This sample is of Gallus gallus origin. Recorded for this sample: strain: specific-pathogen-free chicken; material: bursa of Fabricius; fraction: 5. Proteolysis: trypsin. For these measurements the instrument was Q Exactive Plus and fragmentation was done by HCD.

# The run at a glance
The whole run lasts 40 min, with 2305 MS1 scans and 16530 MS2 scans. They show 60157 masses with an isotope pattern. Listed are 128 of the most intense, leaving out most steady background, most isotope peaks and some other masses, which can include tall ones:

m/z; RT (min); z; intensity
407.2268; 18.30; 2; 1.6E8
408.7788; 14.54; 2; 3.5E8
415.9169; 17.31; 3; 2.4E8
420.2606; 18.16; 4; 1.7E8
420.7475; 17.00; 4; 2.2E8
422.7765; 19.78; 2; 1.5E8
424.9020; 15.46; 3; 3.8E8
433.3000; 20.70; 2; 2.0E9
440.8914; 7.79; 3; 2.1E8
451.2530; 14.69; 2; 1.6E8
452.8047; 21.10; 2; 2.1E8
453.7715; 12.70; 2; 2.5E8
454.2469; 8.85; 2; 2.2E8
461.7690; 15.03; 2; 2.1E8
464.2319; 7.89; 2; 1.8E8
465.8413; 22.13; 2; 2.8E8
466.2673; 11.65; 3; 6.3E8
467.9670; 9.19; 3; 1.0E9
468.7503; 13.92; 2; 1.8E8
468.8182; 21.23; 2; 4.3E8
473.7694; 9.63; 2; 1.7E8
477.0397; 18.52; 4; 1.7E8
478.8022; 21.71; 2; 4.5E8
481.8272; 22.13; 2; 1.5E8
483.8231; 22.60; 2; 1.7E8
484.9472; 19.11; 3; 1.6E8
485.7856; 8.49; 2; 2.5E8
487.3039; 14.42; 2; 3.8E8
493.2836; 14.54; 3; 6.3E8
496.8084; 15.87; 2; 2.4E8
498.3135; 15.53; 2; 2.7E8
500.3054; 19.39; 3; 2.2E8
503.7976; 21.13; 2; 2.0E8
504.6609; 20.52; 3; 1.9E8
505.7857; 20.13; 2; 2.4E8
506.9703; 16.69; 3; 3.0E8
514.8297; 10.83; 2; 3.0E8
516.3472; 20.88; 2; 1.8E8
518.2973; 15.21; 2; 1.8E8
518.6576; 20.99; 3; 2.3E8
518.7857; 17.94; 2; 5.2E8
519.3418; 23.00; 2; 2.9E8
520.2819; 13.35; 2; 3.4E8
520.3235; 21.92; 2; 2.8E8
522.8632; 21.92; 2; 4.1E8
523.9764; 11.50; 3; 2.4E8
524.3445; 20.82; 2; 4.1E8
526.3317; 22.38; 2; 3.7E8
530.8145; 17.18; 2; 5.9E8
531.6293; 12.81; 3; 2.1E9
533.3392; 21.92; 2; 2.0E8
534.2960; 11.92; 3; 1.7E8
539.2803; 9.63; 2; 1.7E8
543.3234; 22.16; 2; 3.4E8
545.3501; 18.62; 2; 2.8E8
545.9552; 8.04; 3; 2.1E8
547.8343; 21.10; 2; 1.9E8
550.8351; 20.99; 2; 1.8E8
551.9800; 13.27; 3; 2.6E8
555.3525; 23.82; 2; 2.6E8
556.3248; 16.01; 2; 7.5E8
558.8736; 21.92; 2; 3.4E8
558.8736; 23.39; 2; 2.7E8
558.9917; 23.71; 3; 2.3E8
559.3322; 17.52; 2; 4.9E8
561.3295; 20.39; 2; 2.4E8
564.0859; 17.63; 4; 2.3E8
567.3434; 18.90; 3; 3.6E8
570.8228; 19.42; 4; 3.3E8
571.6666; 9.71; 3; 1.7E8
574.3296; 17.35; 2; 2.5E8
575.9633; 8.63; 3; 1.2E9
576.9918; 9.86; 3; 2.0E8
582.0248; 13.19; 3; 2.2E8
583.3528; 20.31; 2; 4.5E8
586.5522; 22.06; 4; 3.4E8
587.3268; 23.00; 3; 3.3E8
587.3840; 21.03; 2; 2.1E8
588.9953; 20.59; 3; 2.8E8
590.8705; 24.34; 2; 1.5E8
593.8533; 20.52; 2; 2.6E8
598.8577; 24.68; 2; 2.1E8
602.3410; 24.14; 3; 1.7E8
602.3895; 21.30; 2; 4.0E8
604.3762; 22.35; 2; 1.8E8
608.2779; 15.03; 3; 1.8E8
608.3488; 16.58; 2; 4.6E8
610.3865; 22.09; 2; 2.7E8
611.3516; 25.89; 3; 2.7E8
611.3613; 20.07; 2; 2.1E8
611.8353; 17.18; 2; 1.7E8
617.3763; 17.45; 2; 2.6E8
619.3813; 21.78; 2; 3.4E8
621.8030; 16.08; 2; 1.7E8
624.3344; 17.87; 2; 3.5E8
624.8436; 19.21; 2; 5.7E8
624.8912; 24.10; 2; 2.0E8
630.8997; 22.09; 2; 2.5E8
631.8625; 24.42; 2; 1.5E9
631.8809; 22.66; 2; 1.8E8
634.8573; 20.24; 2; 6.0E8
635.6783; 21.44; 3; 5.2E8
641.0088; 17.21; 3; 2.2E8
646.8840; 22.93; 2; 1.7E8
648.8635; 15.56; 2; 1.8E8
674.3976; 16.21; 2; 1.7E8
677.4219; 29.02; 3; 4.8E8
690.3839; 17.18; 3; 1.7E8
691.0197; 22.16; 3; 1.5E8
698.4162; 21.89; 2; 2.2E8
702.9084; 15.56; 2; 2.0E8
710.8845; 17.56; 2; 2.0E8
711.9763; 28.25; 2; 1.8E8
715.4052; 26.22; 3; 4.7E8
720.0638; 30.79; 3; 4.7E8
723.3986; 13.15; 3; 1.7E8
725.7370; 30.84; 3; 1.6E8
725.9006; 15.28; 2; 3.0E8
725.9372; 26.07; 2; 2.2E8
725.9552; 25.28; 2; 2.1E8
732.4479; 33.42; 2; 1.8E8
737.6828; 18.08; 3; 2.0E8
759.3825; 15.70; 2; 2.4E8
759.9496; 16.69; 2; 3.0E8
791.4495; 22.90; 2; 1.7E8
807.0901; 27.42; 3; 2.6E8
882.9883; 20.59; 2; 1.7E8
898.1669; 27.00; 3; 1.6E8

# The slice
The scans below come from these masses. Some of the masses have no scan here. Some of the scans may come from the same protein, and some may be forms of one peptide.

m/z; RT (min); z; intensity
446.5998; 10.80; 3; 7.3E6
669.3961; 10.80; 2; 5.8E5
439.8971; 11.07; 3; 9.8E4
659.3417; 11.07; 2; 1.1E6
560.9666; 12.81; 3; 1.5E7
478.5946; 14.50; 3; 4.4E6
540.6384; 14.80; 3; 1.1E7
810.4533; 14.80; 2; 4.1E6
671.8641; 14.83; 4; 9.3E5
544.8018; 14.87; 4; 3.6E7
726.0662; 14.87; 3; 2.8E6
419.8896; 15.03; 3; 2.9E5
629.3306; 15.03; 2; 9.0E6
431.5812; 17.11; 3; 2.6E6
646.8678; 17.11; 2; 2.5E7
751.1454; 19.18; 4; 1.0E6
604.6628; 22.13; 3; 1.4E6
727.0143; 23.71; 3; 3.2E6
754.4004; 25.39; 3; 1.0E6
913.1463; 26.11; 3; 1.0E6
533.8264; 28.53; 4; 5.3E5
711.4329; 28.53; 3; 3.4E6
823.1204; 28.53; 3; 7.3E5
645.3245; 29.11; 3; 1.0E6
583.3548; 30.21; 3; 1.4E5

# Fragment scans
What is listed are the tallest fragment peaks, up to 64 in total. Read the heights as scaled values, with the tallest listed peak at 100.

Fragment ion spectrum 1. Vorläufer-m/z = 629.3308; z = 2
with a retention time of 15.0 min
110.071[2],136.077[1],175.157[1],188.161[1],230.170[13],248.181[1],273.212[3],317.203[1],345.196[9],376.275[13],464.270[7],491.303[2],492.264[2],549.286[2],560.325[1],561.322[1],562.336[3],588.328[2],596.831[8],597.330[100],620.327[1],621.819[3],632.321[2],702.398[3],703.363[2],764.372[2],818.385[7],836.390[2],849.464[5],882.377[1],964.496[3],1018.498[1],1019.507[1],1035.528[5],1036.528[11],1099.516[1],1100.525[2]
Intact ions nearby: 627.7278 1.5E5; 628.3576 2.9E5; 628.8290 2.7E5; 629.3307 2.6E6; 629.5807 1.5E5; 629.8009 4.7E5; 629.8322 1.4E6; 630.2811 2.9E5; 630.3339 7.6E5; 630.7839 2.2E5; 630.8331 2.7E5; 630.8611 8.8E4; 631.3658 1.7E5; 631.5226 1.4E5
Sequence: [TMT6plex]-DFGM[Oxidation]ADK[TMT6plex]
How sure: 0.99
Next best: none
Protein: Coatomer subunit beta' (COPB2, A0A8V1A960)
Ions assigned:
ion	m/z
y1	376.275
y2	491.303
y3	562.336
b1	345.196
b2	492.264
b3	549.286
b6	882.377
y5-CH4SO	702.398
y6-CH4SO	849.464
b4-CH4SO	632.321
b5-CH4SO	703.363
b6-CH4SO	818.385
a1	317.203
a2	464.270
p-CH4SO²⁺	597.330
p-H2O²⁺	620.327
cleaved tag	230.170

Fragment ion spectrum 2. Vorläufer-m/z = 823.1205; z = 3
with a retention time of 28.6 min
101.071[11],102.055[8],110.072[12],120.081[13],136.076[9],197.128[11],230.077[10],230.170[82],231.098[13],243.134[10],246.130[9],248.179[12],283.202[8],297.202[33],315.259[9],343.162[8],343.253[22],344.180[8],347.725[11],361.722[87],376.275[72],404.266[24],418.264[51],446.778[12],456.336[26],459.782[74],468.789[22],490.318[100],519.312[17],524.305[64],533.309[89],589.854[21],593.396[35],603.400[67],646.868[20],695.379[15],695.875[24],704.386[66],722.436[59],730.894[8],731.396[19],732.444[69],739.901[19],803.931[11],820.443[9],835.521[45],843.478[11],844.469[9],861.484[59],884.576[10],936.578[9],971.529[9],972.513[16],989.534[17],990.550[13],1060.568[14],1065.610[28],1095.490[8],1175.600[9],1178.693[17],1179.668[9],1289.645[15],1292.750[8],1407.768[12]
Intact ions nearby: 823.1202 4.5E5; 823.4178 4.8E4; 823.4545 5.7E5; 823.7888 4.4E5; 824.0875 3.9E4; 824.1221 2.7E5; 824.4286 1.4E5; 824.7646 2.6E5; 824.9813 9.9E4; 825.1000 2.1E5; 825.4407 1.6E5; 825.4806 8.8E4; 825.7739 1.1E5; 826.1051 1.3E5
Sequence: [TMT6plex]-ILHELTELNDAQEELNK[TMT6plex]
How sure: 0.99
Next best: none
Protein: N-myc and STAT interactor (A0A8V0XYT6)
Ions assigned:
ion	m/z
y1	376.275
y2	490.318
y3	603.400
y4	732.444
y5	861.484
y6	989.534
y7	1060.568
y8	1175.600
y9	1289.645
b1	343.253
b2	456.336
b3	593.396
b3²⁺	297.202
b4	722.436
b4²⁺	361.722
b5	835.521
b5²⁺	418.264
b6	936.578
b6²⁺	468.789
b7	1065.610
b7²⁺	533.309
b8	1178.693
b8²⁺	589.854
b9	1292.750
b9²⁺	646.868
b10	1407.768
b10²⁺	704.386
b11²⁺	739.901
b12²⁺	803.931
y5-H2O	843.478
y5-NH3	844.469
y6-H2O	971.529
y6-NH3	972.513
b6-H2O²⁺	459.782
b7-H2O²⁺	524.305
b10-H2O²⁺	695.379
b10-NH3²⁺	695.875
b11-H2O²⁺	730.894
b11-NH3²⁺	731.396
a1	315.259
int. ND	230.077
int. TE	231.098
int. EL	243.134
int. LND	343.162
int. ELT	344.180
Q immonium	101.071
E immonium	102.055
H immonium	110.072
cleaved tag	230.170

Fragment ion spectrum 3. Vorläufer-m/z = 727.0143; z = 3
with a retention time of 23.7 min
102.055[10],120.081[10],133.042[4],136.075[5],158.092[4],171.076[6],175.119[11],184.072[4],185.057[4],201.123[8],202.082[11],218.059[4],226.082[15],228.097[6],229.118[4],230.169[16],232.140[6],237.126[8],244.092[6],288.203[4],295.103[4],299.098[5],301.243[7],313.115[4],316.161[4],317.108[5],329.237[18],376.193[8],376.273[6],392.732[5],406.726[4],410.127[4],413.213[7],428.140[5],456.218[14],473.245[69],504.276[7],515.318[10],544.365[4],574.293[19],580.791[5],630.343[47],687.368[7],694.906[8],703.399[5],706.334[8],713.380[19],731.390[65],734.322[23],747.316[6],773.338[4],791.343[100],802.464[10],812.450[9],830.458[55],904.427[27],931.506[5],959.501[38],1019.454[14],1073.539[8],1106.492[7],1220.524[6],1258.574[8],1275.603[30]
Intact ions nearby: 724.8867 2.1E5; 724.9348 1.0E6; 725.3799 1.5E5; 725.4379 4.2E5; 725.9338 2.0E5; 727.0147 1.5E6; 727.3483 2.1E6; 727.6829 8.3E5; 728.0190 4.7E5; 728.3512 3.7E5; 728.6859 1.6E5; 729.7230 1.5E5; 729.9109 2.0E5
Sequence: [TMT6plex]-VWDTVENSDIGC[Carbamidomethyl]TPGSGR
How sure: 0.99
Next best: none
Protein: Complement C3 (A0A8V0X8L8)
Ions assigned:
ion	m/z
y1	175.119
y2	232.140
y4	376.193
y5	473.245
y5²⁺	237.126
y6	574.293
y7	734.322
y8	791.343
y9	904.427
y10	1019.454
y11	1106.492
y12	1220.524
b1	329.237
b2	515.318
b3	630.343
b4	731.390
b5	830.458
b6	959.501
b7	1073.539
b9	1275.603
y1-NH3	158.092
y5-NH3	456.218
y8-H2O	773.338
b4-H2O	713.380
b5-H2O	812.450
b9-NH3	1258.574
a1	301.243
a4	703.399
a5	802.464
a6	931.506
int. NS-H2O	184.072
int. TV	201.123
int. NS	202.082
int. GC[Carbamidomethyl]	218.059
int. EN-H2O	226.082
int. VE	229.118
int. EN	244.092
int. NSD-H2O	299.098
int. NSD	317.108
E immonium	102.055
C(cam) immonium	133.042
cleaved tag	230.169

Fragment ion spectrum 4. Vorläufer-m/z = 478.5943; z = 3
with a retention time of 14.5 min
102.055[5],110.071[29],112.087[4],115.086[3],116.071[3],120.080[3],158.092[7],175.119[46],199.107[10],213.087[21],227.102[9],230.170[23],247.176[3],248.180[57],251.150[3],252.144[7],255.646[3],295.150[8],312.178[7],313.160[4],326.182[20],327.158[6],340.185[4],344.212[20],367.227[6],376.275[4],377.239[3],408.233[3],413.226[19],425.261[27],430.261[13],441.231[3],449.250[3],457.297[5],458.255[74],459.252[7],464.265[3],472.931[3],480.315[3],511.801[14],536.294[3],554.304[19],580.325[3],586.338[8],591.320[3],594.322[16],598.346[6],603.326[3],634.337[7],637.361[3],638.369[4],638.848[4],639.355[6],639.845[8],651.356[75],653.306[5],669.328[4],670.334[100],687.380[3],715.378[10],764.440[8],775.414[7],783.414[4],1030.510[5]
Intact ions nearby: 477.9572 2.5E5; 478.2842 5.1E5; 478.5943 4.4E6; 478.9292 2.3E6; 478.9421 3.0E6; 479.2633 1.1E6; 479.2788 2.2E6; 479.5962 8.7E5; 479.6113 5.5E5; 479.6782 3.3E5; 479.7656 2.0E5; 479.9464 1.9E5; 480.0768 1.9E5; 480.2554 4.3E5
Sequence: [TMT6plex]-NNPDIPEIHR
How sure: 0.99
Next best: none
Protein: ATP-dependent RNA helicase (DDX31, A0A8V1AJY9)
Ions assigned:
ion	m/z
y1	175.119
y2	312.178
y3	425.261
y4	554.304
y5	651.356
y5²⁺	326.182
y6	764.440
b1	344.212
b2	458.255
b4	670.334
b5	783.414
y1-NH3	158.092
y2-NH3	295.150
y3-NH3	408.233
y4-H2O	536.294
b2-NH3	441.231
b4-NH3	653.306
a2	430.261
int. PE-CO	199.107
int. PD	213.087
int. PE	227.102
int. IH	251.150
int. IPE	340.185
E immonium	102.055
H immonium	110.071
R-NH3 immonium	112.087
cleaved tag	230.170

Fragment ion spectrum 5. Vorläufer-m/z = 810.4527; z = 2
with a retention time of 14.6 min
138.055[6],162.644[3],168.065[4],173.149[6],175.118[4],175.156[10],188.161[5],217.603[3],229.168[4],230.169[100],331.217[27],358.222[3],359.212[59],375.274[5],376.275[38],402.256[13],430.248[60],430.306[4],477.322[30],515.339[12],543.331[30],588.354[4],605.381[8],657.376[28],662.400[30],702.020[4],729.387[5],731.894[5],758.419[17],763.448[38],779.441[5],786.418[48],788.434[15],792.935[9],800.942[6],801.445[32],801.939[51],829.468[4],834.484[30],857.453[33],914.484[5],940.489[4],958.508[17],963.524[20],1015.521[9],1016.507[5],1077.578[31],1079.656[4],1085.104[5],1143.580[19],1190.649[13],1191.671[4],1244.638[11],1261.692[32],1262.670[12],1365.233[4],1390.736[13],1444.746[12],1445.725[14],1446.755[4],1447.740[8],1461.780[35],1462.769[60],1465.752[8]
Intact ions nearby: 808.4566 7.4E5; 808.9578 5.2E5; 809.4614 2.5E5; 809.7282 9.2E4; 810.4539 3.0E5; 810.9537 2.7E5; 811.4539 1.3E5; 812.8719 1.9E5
Sequence: [TMT6plex]-EALNEATGQTK[TMT6plex]
How sure: 0.99
Next best: none
Protein: Laminin subunit alpha 3 (LAMA3, A0A8V0XIV7)
Ions assigned:
ion	m/z
y1	376.275
y2	477.322
y3	605.381
y4	662.400
y5	763.448
y6	834.484
y7	963.524
y8	1077.578
y9	1190.649
y10	1261.692
b1	359.212
b2	430.248
b3	543.331
b4	657.376
b5	786.418
b6	857.453
b7	958.508
b8	1015.521
b9	1143.580
b10	1244.638
y3-NH3	588.354
b7-H2O	940.489
a1	331.217
a2	402.256
a3	515.339
a5	758.419
p-H2O²⁺	801.445
p-NH3²⁺	801.939
cleaved tag	230.169

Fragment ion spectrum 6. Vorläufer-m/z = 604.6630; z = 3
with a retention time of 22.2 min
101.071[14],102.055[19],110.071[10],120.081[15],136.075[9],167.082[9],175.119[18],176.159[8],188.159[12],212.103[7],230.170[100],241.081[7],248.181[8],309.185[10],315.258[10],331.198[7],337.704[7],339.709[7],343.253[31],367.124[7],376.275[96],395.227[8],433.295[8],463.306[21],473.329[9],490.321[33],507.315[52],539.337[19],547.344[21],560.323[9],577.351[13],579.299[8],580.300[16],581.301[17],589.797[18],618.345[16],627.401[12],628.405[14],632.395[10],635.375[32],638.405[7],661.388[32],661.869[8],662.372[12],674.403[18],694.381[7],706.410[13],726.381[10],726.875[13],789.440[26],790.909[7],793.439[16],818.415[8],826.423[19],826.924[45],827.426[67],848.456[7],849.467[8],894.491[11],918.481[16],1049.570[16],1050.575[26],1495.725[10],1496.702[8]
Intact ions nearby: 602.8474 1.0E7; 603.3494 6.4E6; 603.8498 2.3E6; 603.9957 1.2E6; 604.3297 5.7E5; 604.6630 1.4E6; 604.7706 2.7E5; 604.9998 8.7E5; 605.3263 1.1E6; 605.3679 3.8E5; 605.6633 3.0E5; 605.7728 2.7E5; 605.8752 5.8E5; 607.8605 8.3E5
Sequence: [TMT6plex]-IFGNQETSAQMK[TMT6plex]
How sure: 0.99
Next best: none
Protein: Inter-alpha-trypsin inhibitor heavy chain 2 (ITIH2, A0A8V0XQ96)
Ions assigned:
ion	m/z
y1	376.275
y2	507.315
y3	635.375
y4	706.410
y5	793.439
y6	894.491
b1	343.253
b2	490.321
b3	547.344
b4	661.388
b5	789.440
b6	918.481
y3-NH3	618.345
a1	315.258
Q immonium	101.071
E immonium	102.055
F immonium	120.081
cleaved tag	230.170

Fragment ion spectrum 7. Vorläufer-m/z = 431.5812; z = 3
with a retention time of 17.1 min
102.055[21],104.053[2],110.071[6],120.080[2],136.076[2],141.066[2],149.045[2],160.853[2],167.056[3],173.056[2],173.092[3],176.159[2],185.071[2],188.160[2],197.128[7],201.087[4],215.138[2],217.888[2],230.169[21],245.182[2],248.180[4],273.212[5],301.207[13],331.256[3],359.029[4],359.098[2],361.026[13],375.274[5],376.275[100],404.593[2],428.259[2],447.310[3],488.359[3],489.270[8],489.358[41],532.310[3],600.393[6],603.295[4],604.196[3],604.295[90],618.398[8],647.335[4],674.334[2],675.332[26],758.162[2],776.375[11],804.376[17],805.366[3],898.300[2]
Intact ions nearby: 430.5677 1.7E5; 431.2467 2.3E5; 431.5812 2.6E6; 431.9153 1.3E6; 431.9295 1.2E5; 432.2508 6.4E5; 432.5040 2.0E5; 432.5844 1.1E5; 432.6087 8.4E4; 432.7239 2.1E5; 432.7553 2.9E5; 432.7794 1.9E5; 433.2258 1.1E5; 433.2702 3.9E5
Sequence: [TMT6plex]-AMGDAEIK[TMT6plex]
How sure: 0.99
Next best: none
Protein: Coatomer subunit beta' (COPB2, A0A8V1A960)
Ions assigned:
ion	m/z
y1	376.275
y2	489.358
y2²⁺	245.182
y3	618.398
b1	301.207
b3	489.270
b4	604.295
b5	675.332
b6	804.376
y3-H2O	600.393
a1	273.212
a5	647.335
a6	776.375
int. GD	173.056
int. AE-CO	173.092
int. AE	201.087
E immonium	102.055
M immonium	104.053
cleaved tag	230.169

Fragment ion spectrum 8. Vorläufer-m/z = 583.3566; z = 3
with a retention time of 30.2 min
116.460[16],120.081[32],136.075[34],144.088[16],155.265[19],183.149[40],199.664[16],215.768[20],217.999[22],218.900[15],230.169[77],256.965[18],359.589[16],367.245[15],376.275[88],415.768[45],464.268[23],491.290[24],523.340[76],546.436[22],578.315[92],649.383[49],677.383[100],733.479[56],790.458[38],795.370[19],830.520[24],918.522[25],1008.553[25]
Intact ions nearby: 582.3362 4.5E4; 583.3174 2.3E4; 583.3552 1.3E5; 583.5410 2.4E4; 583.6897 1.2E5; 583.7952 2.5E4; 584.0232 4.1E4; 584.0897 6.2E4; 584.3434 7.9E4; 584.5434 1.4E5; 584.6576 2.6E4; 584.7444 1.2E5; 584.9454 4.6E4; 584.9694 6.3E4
Sequence: [TMT6plex]-YANVIQPPIFK[TMT6plex]
How sure: 0.99
Next best: none
Protein: Nucleoporin NUP42 (NUP42, Q5ZI22)
Ions assigned:
ion	m/z
y1	376.275
y2	523.340
y4	733.479
y4²⁺	367.245
y5	830.520
y5²⁺	415.768
b2	464.268
b3	578.315
b4	677.383
b5	790.458
b6	918.522
a4	649.383
F immonium	120.081
Y immonium	136.075
cleaved tag	230.169

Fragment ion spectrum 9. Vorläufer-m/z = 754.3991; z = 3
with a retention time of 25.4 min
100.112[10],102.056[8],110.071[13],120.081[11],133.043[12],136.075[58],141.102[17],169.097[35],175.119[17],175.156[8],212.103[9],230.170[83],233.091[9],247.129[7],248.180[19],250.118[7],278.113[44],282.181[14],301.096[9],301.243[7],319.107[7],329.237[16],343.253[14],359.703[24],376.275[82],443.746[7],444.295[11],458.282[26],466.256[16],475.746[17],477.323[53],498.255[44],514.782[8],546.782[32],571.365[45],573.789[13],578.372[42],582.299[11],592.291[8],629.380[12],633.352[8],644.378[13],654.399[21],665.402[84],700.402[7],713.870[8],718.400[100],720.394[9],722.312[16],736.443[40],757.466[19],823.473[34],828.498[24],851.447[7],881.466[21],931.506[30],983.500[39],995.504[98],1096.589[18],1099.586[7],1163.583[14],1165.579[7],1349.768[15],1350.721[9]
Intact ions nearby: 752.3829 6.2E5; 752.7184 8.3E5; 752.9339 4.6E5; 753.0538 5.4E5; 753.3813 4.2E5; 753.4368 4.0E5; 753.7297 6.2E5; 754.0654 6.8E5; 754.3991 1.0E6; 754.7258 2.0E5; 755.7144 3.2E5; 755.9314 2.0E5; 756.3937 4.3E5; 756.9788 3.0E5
Sequence: [TMT6plex]-VELM[Oxidation]YNPALC[Carbamidomethyl]SASTTK[TMT6plex] picked at isotope +2
How sure: 0.99
Next best: none
Protein: Complement C3 (A0A8V0X8L8)
Ions assigned:
ion	m/z
y1	376.275
y2	477.323
y3	578.372
y4	665.402
y5	736.443
y6	823.473
y7	983.500
y8	1096.589
b1	329.237
b2	458.282
b3	571.365
b4	718.400
b5	881.466
b6	995.504
b8	1163.583
b4-CH4SO	654.399
b6-CH4SO	931.506
a1	301.243
int. PA-CO	141.102
int. PA	169.097
int. NP	212.103
int. YN-CO	250.118
int. YN	278.113
int. PAL	282.181
int. C[Carbamidomethyl]SA-H2O	301.096
int. C[Carbamidomethyl]SA	319.107
E immonium	102.056
C(cam) immonium	133.043
Y immonium	136.075
cleaved tag	230.170

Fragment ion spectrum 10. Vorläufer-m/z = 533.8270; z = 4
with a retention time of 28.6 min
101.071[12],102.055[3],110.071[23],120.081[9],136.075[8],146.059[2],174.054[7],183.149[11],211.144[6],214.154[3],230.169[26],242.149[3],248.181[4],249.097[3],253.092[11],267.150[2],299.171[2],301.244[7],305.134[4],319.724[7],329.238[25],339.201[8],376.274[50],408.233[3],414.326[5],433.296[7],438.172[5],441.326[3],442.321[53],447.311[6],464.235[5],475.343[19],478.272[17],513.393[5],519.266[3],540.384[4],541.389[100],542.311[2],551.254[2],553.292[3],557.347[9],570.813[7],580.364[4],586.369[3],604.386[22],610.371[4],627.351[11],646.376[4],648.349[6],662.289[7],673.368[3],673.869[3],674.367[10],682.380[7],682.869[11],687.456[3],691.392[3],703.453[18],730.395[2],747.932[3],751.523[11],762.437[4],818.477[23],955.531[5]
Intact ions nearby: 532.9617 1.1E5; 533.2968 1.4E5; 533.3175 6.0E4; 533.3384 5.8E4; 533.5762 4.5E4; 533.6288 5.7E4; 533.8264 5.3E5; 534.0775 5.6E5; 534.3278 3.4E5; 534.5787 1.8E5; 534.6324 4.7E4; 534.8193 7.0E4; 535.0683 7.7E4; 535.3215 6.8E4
Sequence: [TMT6plex]-VIVPLQLGQHDVEVK[TMT6plex]
How sure: 0.99
Next best: none
Protein: Complement C3 (A0A8V0X8L8)
Ions assigned:
ion	m/z
y1	376.274
y2	475.343
y3	604.386
y4	703.453
y5	818.477
y6	955.531
y6²⁺	478.272
y8²⁺	570.813
y9²⁺	627.351
y11²⁺	747.932
b1	329.238
b2	442.321
b3	541.389
b5	751.523
y3-H2O	586.369
y10-H2O²⁺	682.380
y10-NH3²⁺	682.869
a1	301.244
a2	414.326
a3	513.393
int. PL-CO	183.149
int. PL	211.144
int. LQ-CO	214.154
int. LQ	242.149
int. HD	253.092
int. QLG	299.171
int. PLQ	339.201
int. GQHD	438.172
Q immonium	101.071
E immonium	102.055
H immonium	110.071
cleaved tag	230.169

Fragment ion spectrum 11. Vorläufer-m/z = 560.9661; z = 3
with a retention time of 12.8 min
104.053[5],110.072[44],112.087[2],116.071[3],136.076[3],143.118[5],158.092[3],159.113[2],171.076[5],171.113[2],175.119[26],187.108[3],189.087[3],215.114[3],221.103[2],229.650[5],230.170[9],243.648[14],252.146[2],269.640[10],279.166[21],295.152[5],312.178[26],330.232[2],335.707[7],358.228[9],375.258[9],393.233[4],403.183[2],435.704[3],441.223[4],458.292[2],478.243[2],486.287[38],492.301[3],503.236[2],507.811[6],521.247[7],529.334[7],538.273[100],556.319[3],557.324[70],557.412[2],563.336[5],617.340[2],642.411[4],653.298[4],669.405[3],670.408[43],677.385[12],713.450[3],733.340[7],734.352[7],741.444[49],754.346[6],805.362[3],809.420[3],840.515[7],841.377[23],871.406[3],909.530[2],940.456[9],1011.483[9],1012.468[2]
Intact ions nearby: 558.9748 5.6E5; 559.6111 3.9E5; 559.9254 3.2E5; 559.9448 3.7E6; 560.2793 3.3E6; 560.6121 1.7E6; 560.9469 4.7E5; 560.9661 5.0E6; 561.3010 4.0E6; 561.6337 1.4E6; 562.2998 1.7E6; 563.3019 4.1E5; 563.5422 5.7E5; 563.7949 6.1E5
Sequence: [TMT6plex]-QQALAVSTDPEHR
How sure: 0.99
Next best: none
Protein: Coatomer subunit beta' (COPB2, A0A8V1A960)
Ions assigned:
ion	m/z
y1	175.119
y2	312.178
y3	441.223
y4	538.273
y4²⁺	269.640
y5	653.298
y6	754.346
y7	841.377
y9	1011.483
b1	358.228
b2	486.287
b3	557.324
b4	670.408
b5	741.444
b6	840.515
y1-NH3	158.092
y2-NH3	295.152
y4-NH3	521.247
b7-H2O	909.530
a1	330.232
a2	458.292
a3	529.334
a4	642.411
a5	713.450
int. AV-CO	143.118
int. VS-CO	159.113
int. ST-H2O	171.076
int. AV	171.113
int. VS	187.108
int. ST	189.087
int. VSTD	403.183
H immonium	110.072
R-NH3 immonium	112.087
cleaved tag	230.170

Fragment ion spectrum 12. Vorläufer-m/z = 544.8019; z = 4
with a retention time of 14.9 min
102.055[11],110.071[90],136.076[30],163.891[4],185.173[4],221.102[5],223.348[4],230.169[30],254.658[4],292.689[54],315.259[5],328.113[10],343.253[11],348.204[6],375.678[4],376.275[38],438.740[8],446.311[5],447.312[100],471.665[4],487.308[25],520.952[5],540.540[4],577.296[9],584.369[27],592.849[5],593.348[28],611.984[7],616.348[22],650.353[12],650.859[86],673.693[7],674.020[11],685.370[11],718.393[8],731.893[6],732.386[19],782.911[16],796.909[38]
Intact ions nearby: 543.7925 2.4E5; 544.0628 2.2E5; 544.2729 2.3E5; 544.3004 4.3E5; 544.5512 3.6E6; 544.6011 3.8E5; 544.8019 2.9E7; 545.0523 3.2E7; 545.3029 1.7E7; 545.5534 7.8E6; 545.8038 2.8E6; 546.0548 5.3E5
Sequence: [TMT6plex]-LASDK[TMT6plex]PDDYEHAK[TMT6plex]
How sure: 0.99
Next best: none
Protein: mRNA (guanine-N(7))-methyltransferase (RNMT, A0A8V0XB54)
Ions assigned:
ion	m/z
y1	376.275
y2	447.312
y3	584.369
y3²⁺	292.689
y5²⁺	438.740
y9³⁺	520.952
y12³⁺	611.984
b1	343.253
b4	616.348
b5²⁺	487.308
b7²⁺	593.348
b8²⁺	650.859
b9²⁺	732.386
b10²⁺	796.909
b11³⁺	577.296
y4-H2O²⁺	348.204
a1	315.259
p-NH3⁴⁺	540.540
int. PDD	328.113
int. DK[TMT6plex]PD	685.370
E immonium	102.055
H immonium	110.071
Y immonium	136.076
cleaved tag	230.169

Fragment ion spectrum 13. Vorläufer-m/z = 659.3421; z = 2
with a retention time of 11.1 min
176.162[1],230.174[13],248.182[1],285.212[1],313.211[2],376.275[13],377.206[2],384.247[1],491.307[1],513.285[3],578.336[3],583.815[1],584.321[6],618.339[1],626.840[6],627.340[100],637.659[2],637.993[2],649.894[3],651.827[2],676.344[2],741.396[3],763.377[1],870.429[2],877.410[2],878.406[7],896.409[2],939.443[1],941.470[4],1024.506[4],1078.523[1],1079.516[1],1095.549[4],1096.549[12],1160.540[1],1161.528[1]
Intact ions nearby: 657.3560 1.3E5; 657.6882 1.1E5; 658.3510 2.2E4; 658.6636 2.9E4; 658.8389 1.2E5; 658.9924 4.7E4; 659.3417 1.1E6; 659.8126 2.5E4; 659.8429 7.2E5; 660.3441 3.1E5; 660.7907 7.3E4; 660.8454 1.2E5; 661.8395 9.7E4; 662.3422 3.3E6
Sequence: [TMT6plex]-M[Oxidation]AEYSDK[TMT6plex]
How sure: 0.90
Next best: none
Protein: Complement C3 (A0A8V0X8L8)
Ions assigned:
ion	m/z
y1	376.275
y2	491.307
y3	578.336
y4	741.396
y5	870.429
y6	941.470
b1	377.206
b2-CH4SO	384.247
b3-CH4SO	513.285
b4-CH4SO	676.344
b5-CH4SO	763.377
b6-CH4SO	878.406
p-CH4SO²⁺	627.340

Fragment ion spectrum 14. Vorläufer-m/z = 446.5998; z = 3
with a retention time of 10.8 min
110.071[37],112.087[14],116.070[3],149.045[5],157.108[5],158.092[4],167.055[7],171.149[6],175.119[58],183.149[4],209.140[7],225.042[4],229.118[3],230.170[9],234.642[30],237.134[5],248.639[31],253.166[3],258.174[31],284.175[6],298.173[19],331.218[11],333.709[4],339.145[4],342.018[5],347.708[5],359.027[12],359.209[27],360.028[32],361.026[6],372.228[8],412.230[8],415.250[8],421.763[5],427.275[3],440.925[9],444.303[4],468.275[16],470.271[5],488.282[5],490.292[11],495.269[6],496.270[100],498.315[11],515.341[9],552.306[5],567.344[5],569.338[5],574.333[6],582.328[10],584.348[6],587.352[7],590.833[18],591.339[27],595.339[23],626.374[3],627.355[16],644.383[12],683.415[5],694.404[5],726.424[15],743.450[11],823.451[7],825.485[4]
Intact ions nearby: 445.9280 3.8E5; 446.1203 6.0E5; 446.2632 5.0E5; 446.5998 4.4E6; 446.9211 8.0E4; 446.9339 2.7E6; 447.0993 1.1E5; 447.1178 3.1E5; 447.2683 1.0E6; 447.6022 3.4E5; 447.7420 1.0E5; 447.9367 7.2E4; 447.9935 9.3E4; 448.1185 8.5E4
Sequence: [TMT6plex]-EHVVEALRR
How sure: 0.99
Next best: none
Protein: Large ribosomal subunit protein uL16 (RPL10, Q08200)
Ions assigned:
ion	m/z
y1	175.119
y2	331.218
y3	444.303
y4	515.341
y4²⁺	258.174
y5	644.383
y6	743.450
y6²⁺	372.228
y7²⁺	421.763
y8²⁺	490.292
b1	359.209
b2	496.270
b2²⁺	248.639
b3	595.339
b3²⁺	298.173
b4	694.404
b4²⁺	347.708
b5	823.451
b5²⁺	412.230
y1-H2O	157.108
y1-NH3	158.092
y3-NH3	427.275
y4-NH3	498.315
y5-H2O	626.374
y5-NH3	627.355
y6-NH3	726.424
y7-NH3	825.485
a2	468.275
a3	567.344
p-NH3³⁺	440.925
int. HV-CO	209.140
int. VE	229.118
int. HV	237.134
int. EALR	470.271
H immonium	110.071
R-NH3 immonium	112.087
cleaved tag	230.170

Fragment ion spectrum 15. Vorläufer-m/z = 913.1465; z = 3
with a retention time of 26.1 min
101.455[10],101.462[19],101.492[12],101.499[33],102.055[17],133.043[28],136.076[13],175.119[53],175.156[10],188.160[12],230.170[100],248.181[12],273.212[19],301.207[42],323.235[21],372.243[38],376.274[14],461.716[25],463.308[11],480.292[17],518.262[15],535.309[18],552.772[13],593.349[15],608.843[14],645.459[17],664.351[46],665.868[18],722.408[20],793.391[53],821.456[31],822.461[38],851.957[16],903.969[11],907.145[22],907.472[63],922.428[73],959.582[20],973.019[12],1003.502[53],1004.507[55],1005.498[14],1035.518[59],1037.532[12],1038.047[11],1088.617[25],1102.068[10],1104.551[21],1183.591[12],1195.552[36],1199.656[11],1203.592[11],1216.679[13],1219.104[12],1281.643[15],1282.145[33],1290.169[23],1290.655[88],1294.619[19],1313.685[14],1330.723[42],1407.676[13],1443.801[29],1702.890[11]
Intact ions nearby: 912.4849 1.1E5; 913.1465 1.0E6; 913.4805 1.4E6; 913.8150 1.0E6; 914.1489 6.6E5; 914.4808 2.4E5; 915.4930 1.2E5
Sequence: [TMT6plex]-AAYEEELC[Carbamidomethyl]VLNQENAELK[TMT6plex]R
How sure: 0.99
Next best: none
Protein: N-myc and STAT interactor (A0A8V0XYT6)
Ions assigned:
ion	m/z
y1	175.119
y3	645.459
y3²⁺	323.235
y6	959.582
y6²⁺	480.292
y7	1088.617
y8	1216.679
y8²⁺	608.843
y9	1330.723
y9²⁺	665.868
y10	1443.801
y10²⁺	722.408
y12	1702.890
y12²⁺	851.957
y14²⁺	973.019
y15²⁺	1037.532
y16²⁺	1102.068
y17²⁺	1183.591
y18²⁺	1219.104
b1	301.207
b2	372.243
b3	535.309
b4	664.351
b5	793.391
b6	922.428
b7	1035.518
b8	1195.552
b9	1294.619
b10	1407.676
b18²⁺	1282.145
y8-NH3	1199.656
y9-NH3	1313.685
a1	273.212
p-H2O³⁺	907.145
p-NH3³⁺	907.472
E immonium	102.055
C(cam) immonium	133.043
Y immonium	136.076
cleaved tag	230.170

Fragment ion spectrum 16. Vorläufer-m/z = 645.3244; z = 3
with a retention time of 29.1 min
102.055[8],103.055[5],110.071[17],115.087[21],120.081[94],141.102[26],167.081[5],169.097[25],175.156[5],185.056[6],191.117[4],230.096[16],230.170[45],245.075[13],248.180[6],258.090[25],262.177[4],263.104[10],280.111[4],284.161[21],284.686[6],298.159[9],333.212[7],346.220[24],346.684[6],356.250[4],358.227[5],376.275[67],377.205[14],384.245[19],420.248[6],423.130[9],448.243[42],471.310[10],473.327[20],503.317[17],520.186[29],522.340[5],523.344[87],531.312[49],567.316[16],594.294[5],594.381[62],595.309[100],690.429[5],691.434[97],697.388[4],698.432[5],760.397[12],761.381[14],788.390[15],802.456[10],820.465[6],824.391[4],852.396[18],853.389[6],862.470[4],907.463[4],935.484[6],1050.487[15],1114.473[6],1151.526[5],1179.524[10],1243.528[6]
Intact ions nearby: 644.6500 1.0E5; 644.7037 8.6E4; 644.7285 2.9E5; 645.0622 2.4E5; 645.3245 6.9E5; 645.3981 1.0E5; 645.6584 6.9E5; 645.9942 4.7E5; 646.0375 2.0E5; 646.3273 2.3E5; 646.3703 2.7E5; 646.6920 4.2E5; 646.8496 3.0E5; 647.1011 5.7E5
Sequence: [TMT6plex]-M[Oxidation]AFPC[Carbamidomethyl]FDEPAFK[TMT6plex]
How sure: 0.99
Next best: none
Protein: Aminopeptidase (ERAP1, A0A1L1RVF4)
Ions assigned:
ion	m/z
y1	376.275
y2	523.344
y2²⁺	262.177
y3	594.381
y4	691.434
y4²⁺	346.220
b1	377.205
b2	448.243
b3	595.309
b5	852.396
b8	1243.528
b2-CH4SO	384.245
b3-CH4SO	531.312
b7-CH4SO	1050.487
a2	420.248
a3	567.316
int. PA-CO	141.102
int. PA	169.097
int. PC[Carbamidomethyl]-CO	230.096
int. DE	245.075
int. PC[Carbamidomethyl]	258.090
int. FD	263.104
int. C[Carbamidomethyl]FD	423.130
int. PC[Carbamidomethyl]FD	520.186
E immonium	102.055
F immonium	120.081
cleaved tag	230.170

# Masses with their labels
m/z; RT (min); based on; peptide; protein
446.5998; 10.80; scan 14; [TMT6plex]-EHVVEALRR; RPL10
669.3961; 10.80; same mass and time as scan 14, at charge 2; [TMT6plex]-EHVVEALRR; RPL10
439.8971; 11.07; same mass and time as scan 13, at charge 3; [TMT6plex]-M[Oxidation]AEYSDK[TMT6plex]; Complement C3 (A0A8V0X8L8)
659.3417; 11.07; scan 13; [TMT6plex]-M[Oxidation]AEYSDK[TMT6plex]; Complement C3 (A0A8V0X8L8)
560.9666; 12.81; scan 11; [TMT6plex]-QQALAVSTDPEHR; COPB2
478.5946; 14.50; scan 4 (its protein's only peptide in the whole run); [TMT6plex]-NNPDIPEIHR; DDX31 (rests on one peptide)
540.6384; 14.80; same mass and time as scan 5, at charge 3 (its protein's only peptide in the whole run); [TMT6plex]-EALNEATGQTK[TMT6plex]; LAMA3 (rests on one peptide)
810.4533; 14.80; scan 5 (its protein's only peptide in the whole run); [TMT6plex]-EALNEATGQTK[TMT6plex]; LAMA3 (rests on one peptide)
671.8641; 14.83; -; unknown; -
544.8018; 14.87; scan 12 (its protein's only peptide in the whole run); [TMT6plex]-LASDK[TMT6plex]PDDYEHAK[TMT6plex]; RNMT (rests on one peptide)
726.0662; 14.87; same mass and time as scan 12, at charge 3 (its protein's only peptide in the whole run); [TMT6plex]-LASDK[TMT6plex]PDDYEHAK[TMT6plex]; RNMT (rests on one peptide)
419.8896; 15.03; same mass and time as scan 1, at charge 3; [TMT6plex]-DFGM[Oxidation]ADK[TMT6plex]; COPB2
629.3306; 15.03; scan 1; [TMT6plex]-DFGM[Oxidation]ADK[TMT6plex]; COPB2
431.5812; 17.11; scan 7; [TMT6plex]-AMGDAEIK[TMT6plex]; COPB2
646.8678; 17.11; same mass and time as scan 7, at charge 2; [TMT6plex]-AMGDAEIK[TMT6plex]; COPB2
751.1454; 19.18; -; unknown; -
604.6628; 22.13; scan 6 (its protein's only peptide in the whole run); [TMT6plex]-IFGNQETSAQMK[TMT6plex]; ITIH2 (rests on one peptide)
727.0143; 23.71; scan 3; [TMT6plex]-VWDTVENSDIGC[Carbamidomethyl]TPGSGR; Complement C3 (A0A8V0X8L8)
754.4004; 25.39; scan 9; [TMT6plex]-VELM[Oxidation]YNPALC[Carbamidomethyl]SASTTK[TMT6plex] picked at isotope +2; Complement C3 (A0A8V0X8L8)
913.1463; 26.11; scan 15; [TMT6plex]-AAYEEELC[Carbamidomethyl]VLNQENAELK[TMT6plex]R; N-myc and STAT interactor (A0A8V0XYT6)
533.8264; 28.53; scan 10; [TMT6plex]-VIVPLQLGQHDVEVK[TMT6plex]; Complement C3 (A0A8V0X8L8)
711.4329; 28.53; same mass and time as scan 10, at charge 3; [TMT6plex]-VIVPLQLGQHDVEVK[TMT6plex]; Complement C3 (A0A8V0X8L8)
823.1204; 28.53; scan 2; [TMT6plex]-ILHELTELNDAQEELNK[TMT6plex]; N-myc and STAT interactor (A0A8V0XYT6)
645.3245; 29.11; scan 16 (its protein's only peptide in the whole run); [TMT6plex]-M[Oxidation]AFPC[Carbamidomethyl]FDEPAFK[TMT6plex]; ERAP1 (rests on one peptide)
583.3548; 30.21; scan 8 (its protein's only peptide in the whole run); [TMT6plex]-YANVIQPPIFK[TMT6plex]; NUP42 (rests on one peptide)

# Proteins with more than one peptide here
- Scans 1, 7 and 11: 3 peptides of Coatomer subunit beta' (COPB2, A0A8V1A960). These scans cover residues 341-348, 614-620 and 644-656 of its 925 residues.
- Scans 2 and 15: 2 peptides of N-myc and STAT interactor (A0A8V0XYT6). These scans cover residues 68-84 and 91-109 of its 402 residues.
- Scans 3, 9, 10 and 13: 4 peptides of Complement C3 (A0A8V0X8L8). These scans cover residues 805-822, 872-878, 1053-1068 and 1088-1102 of its 1850 residues.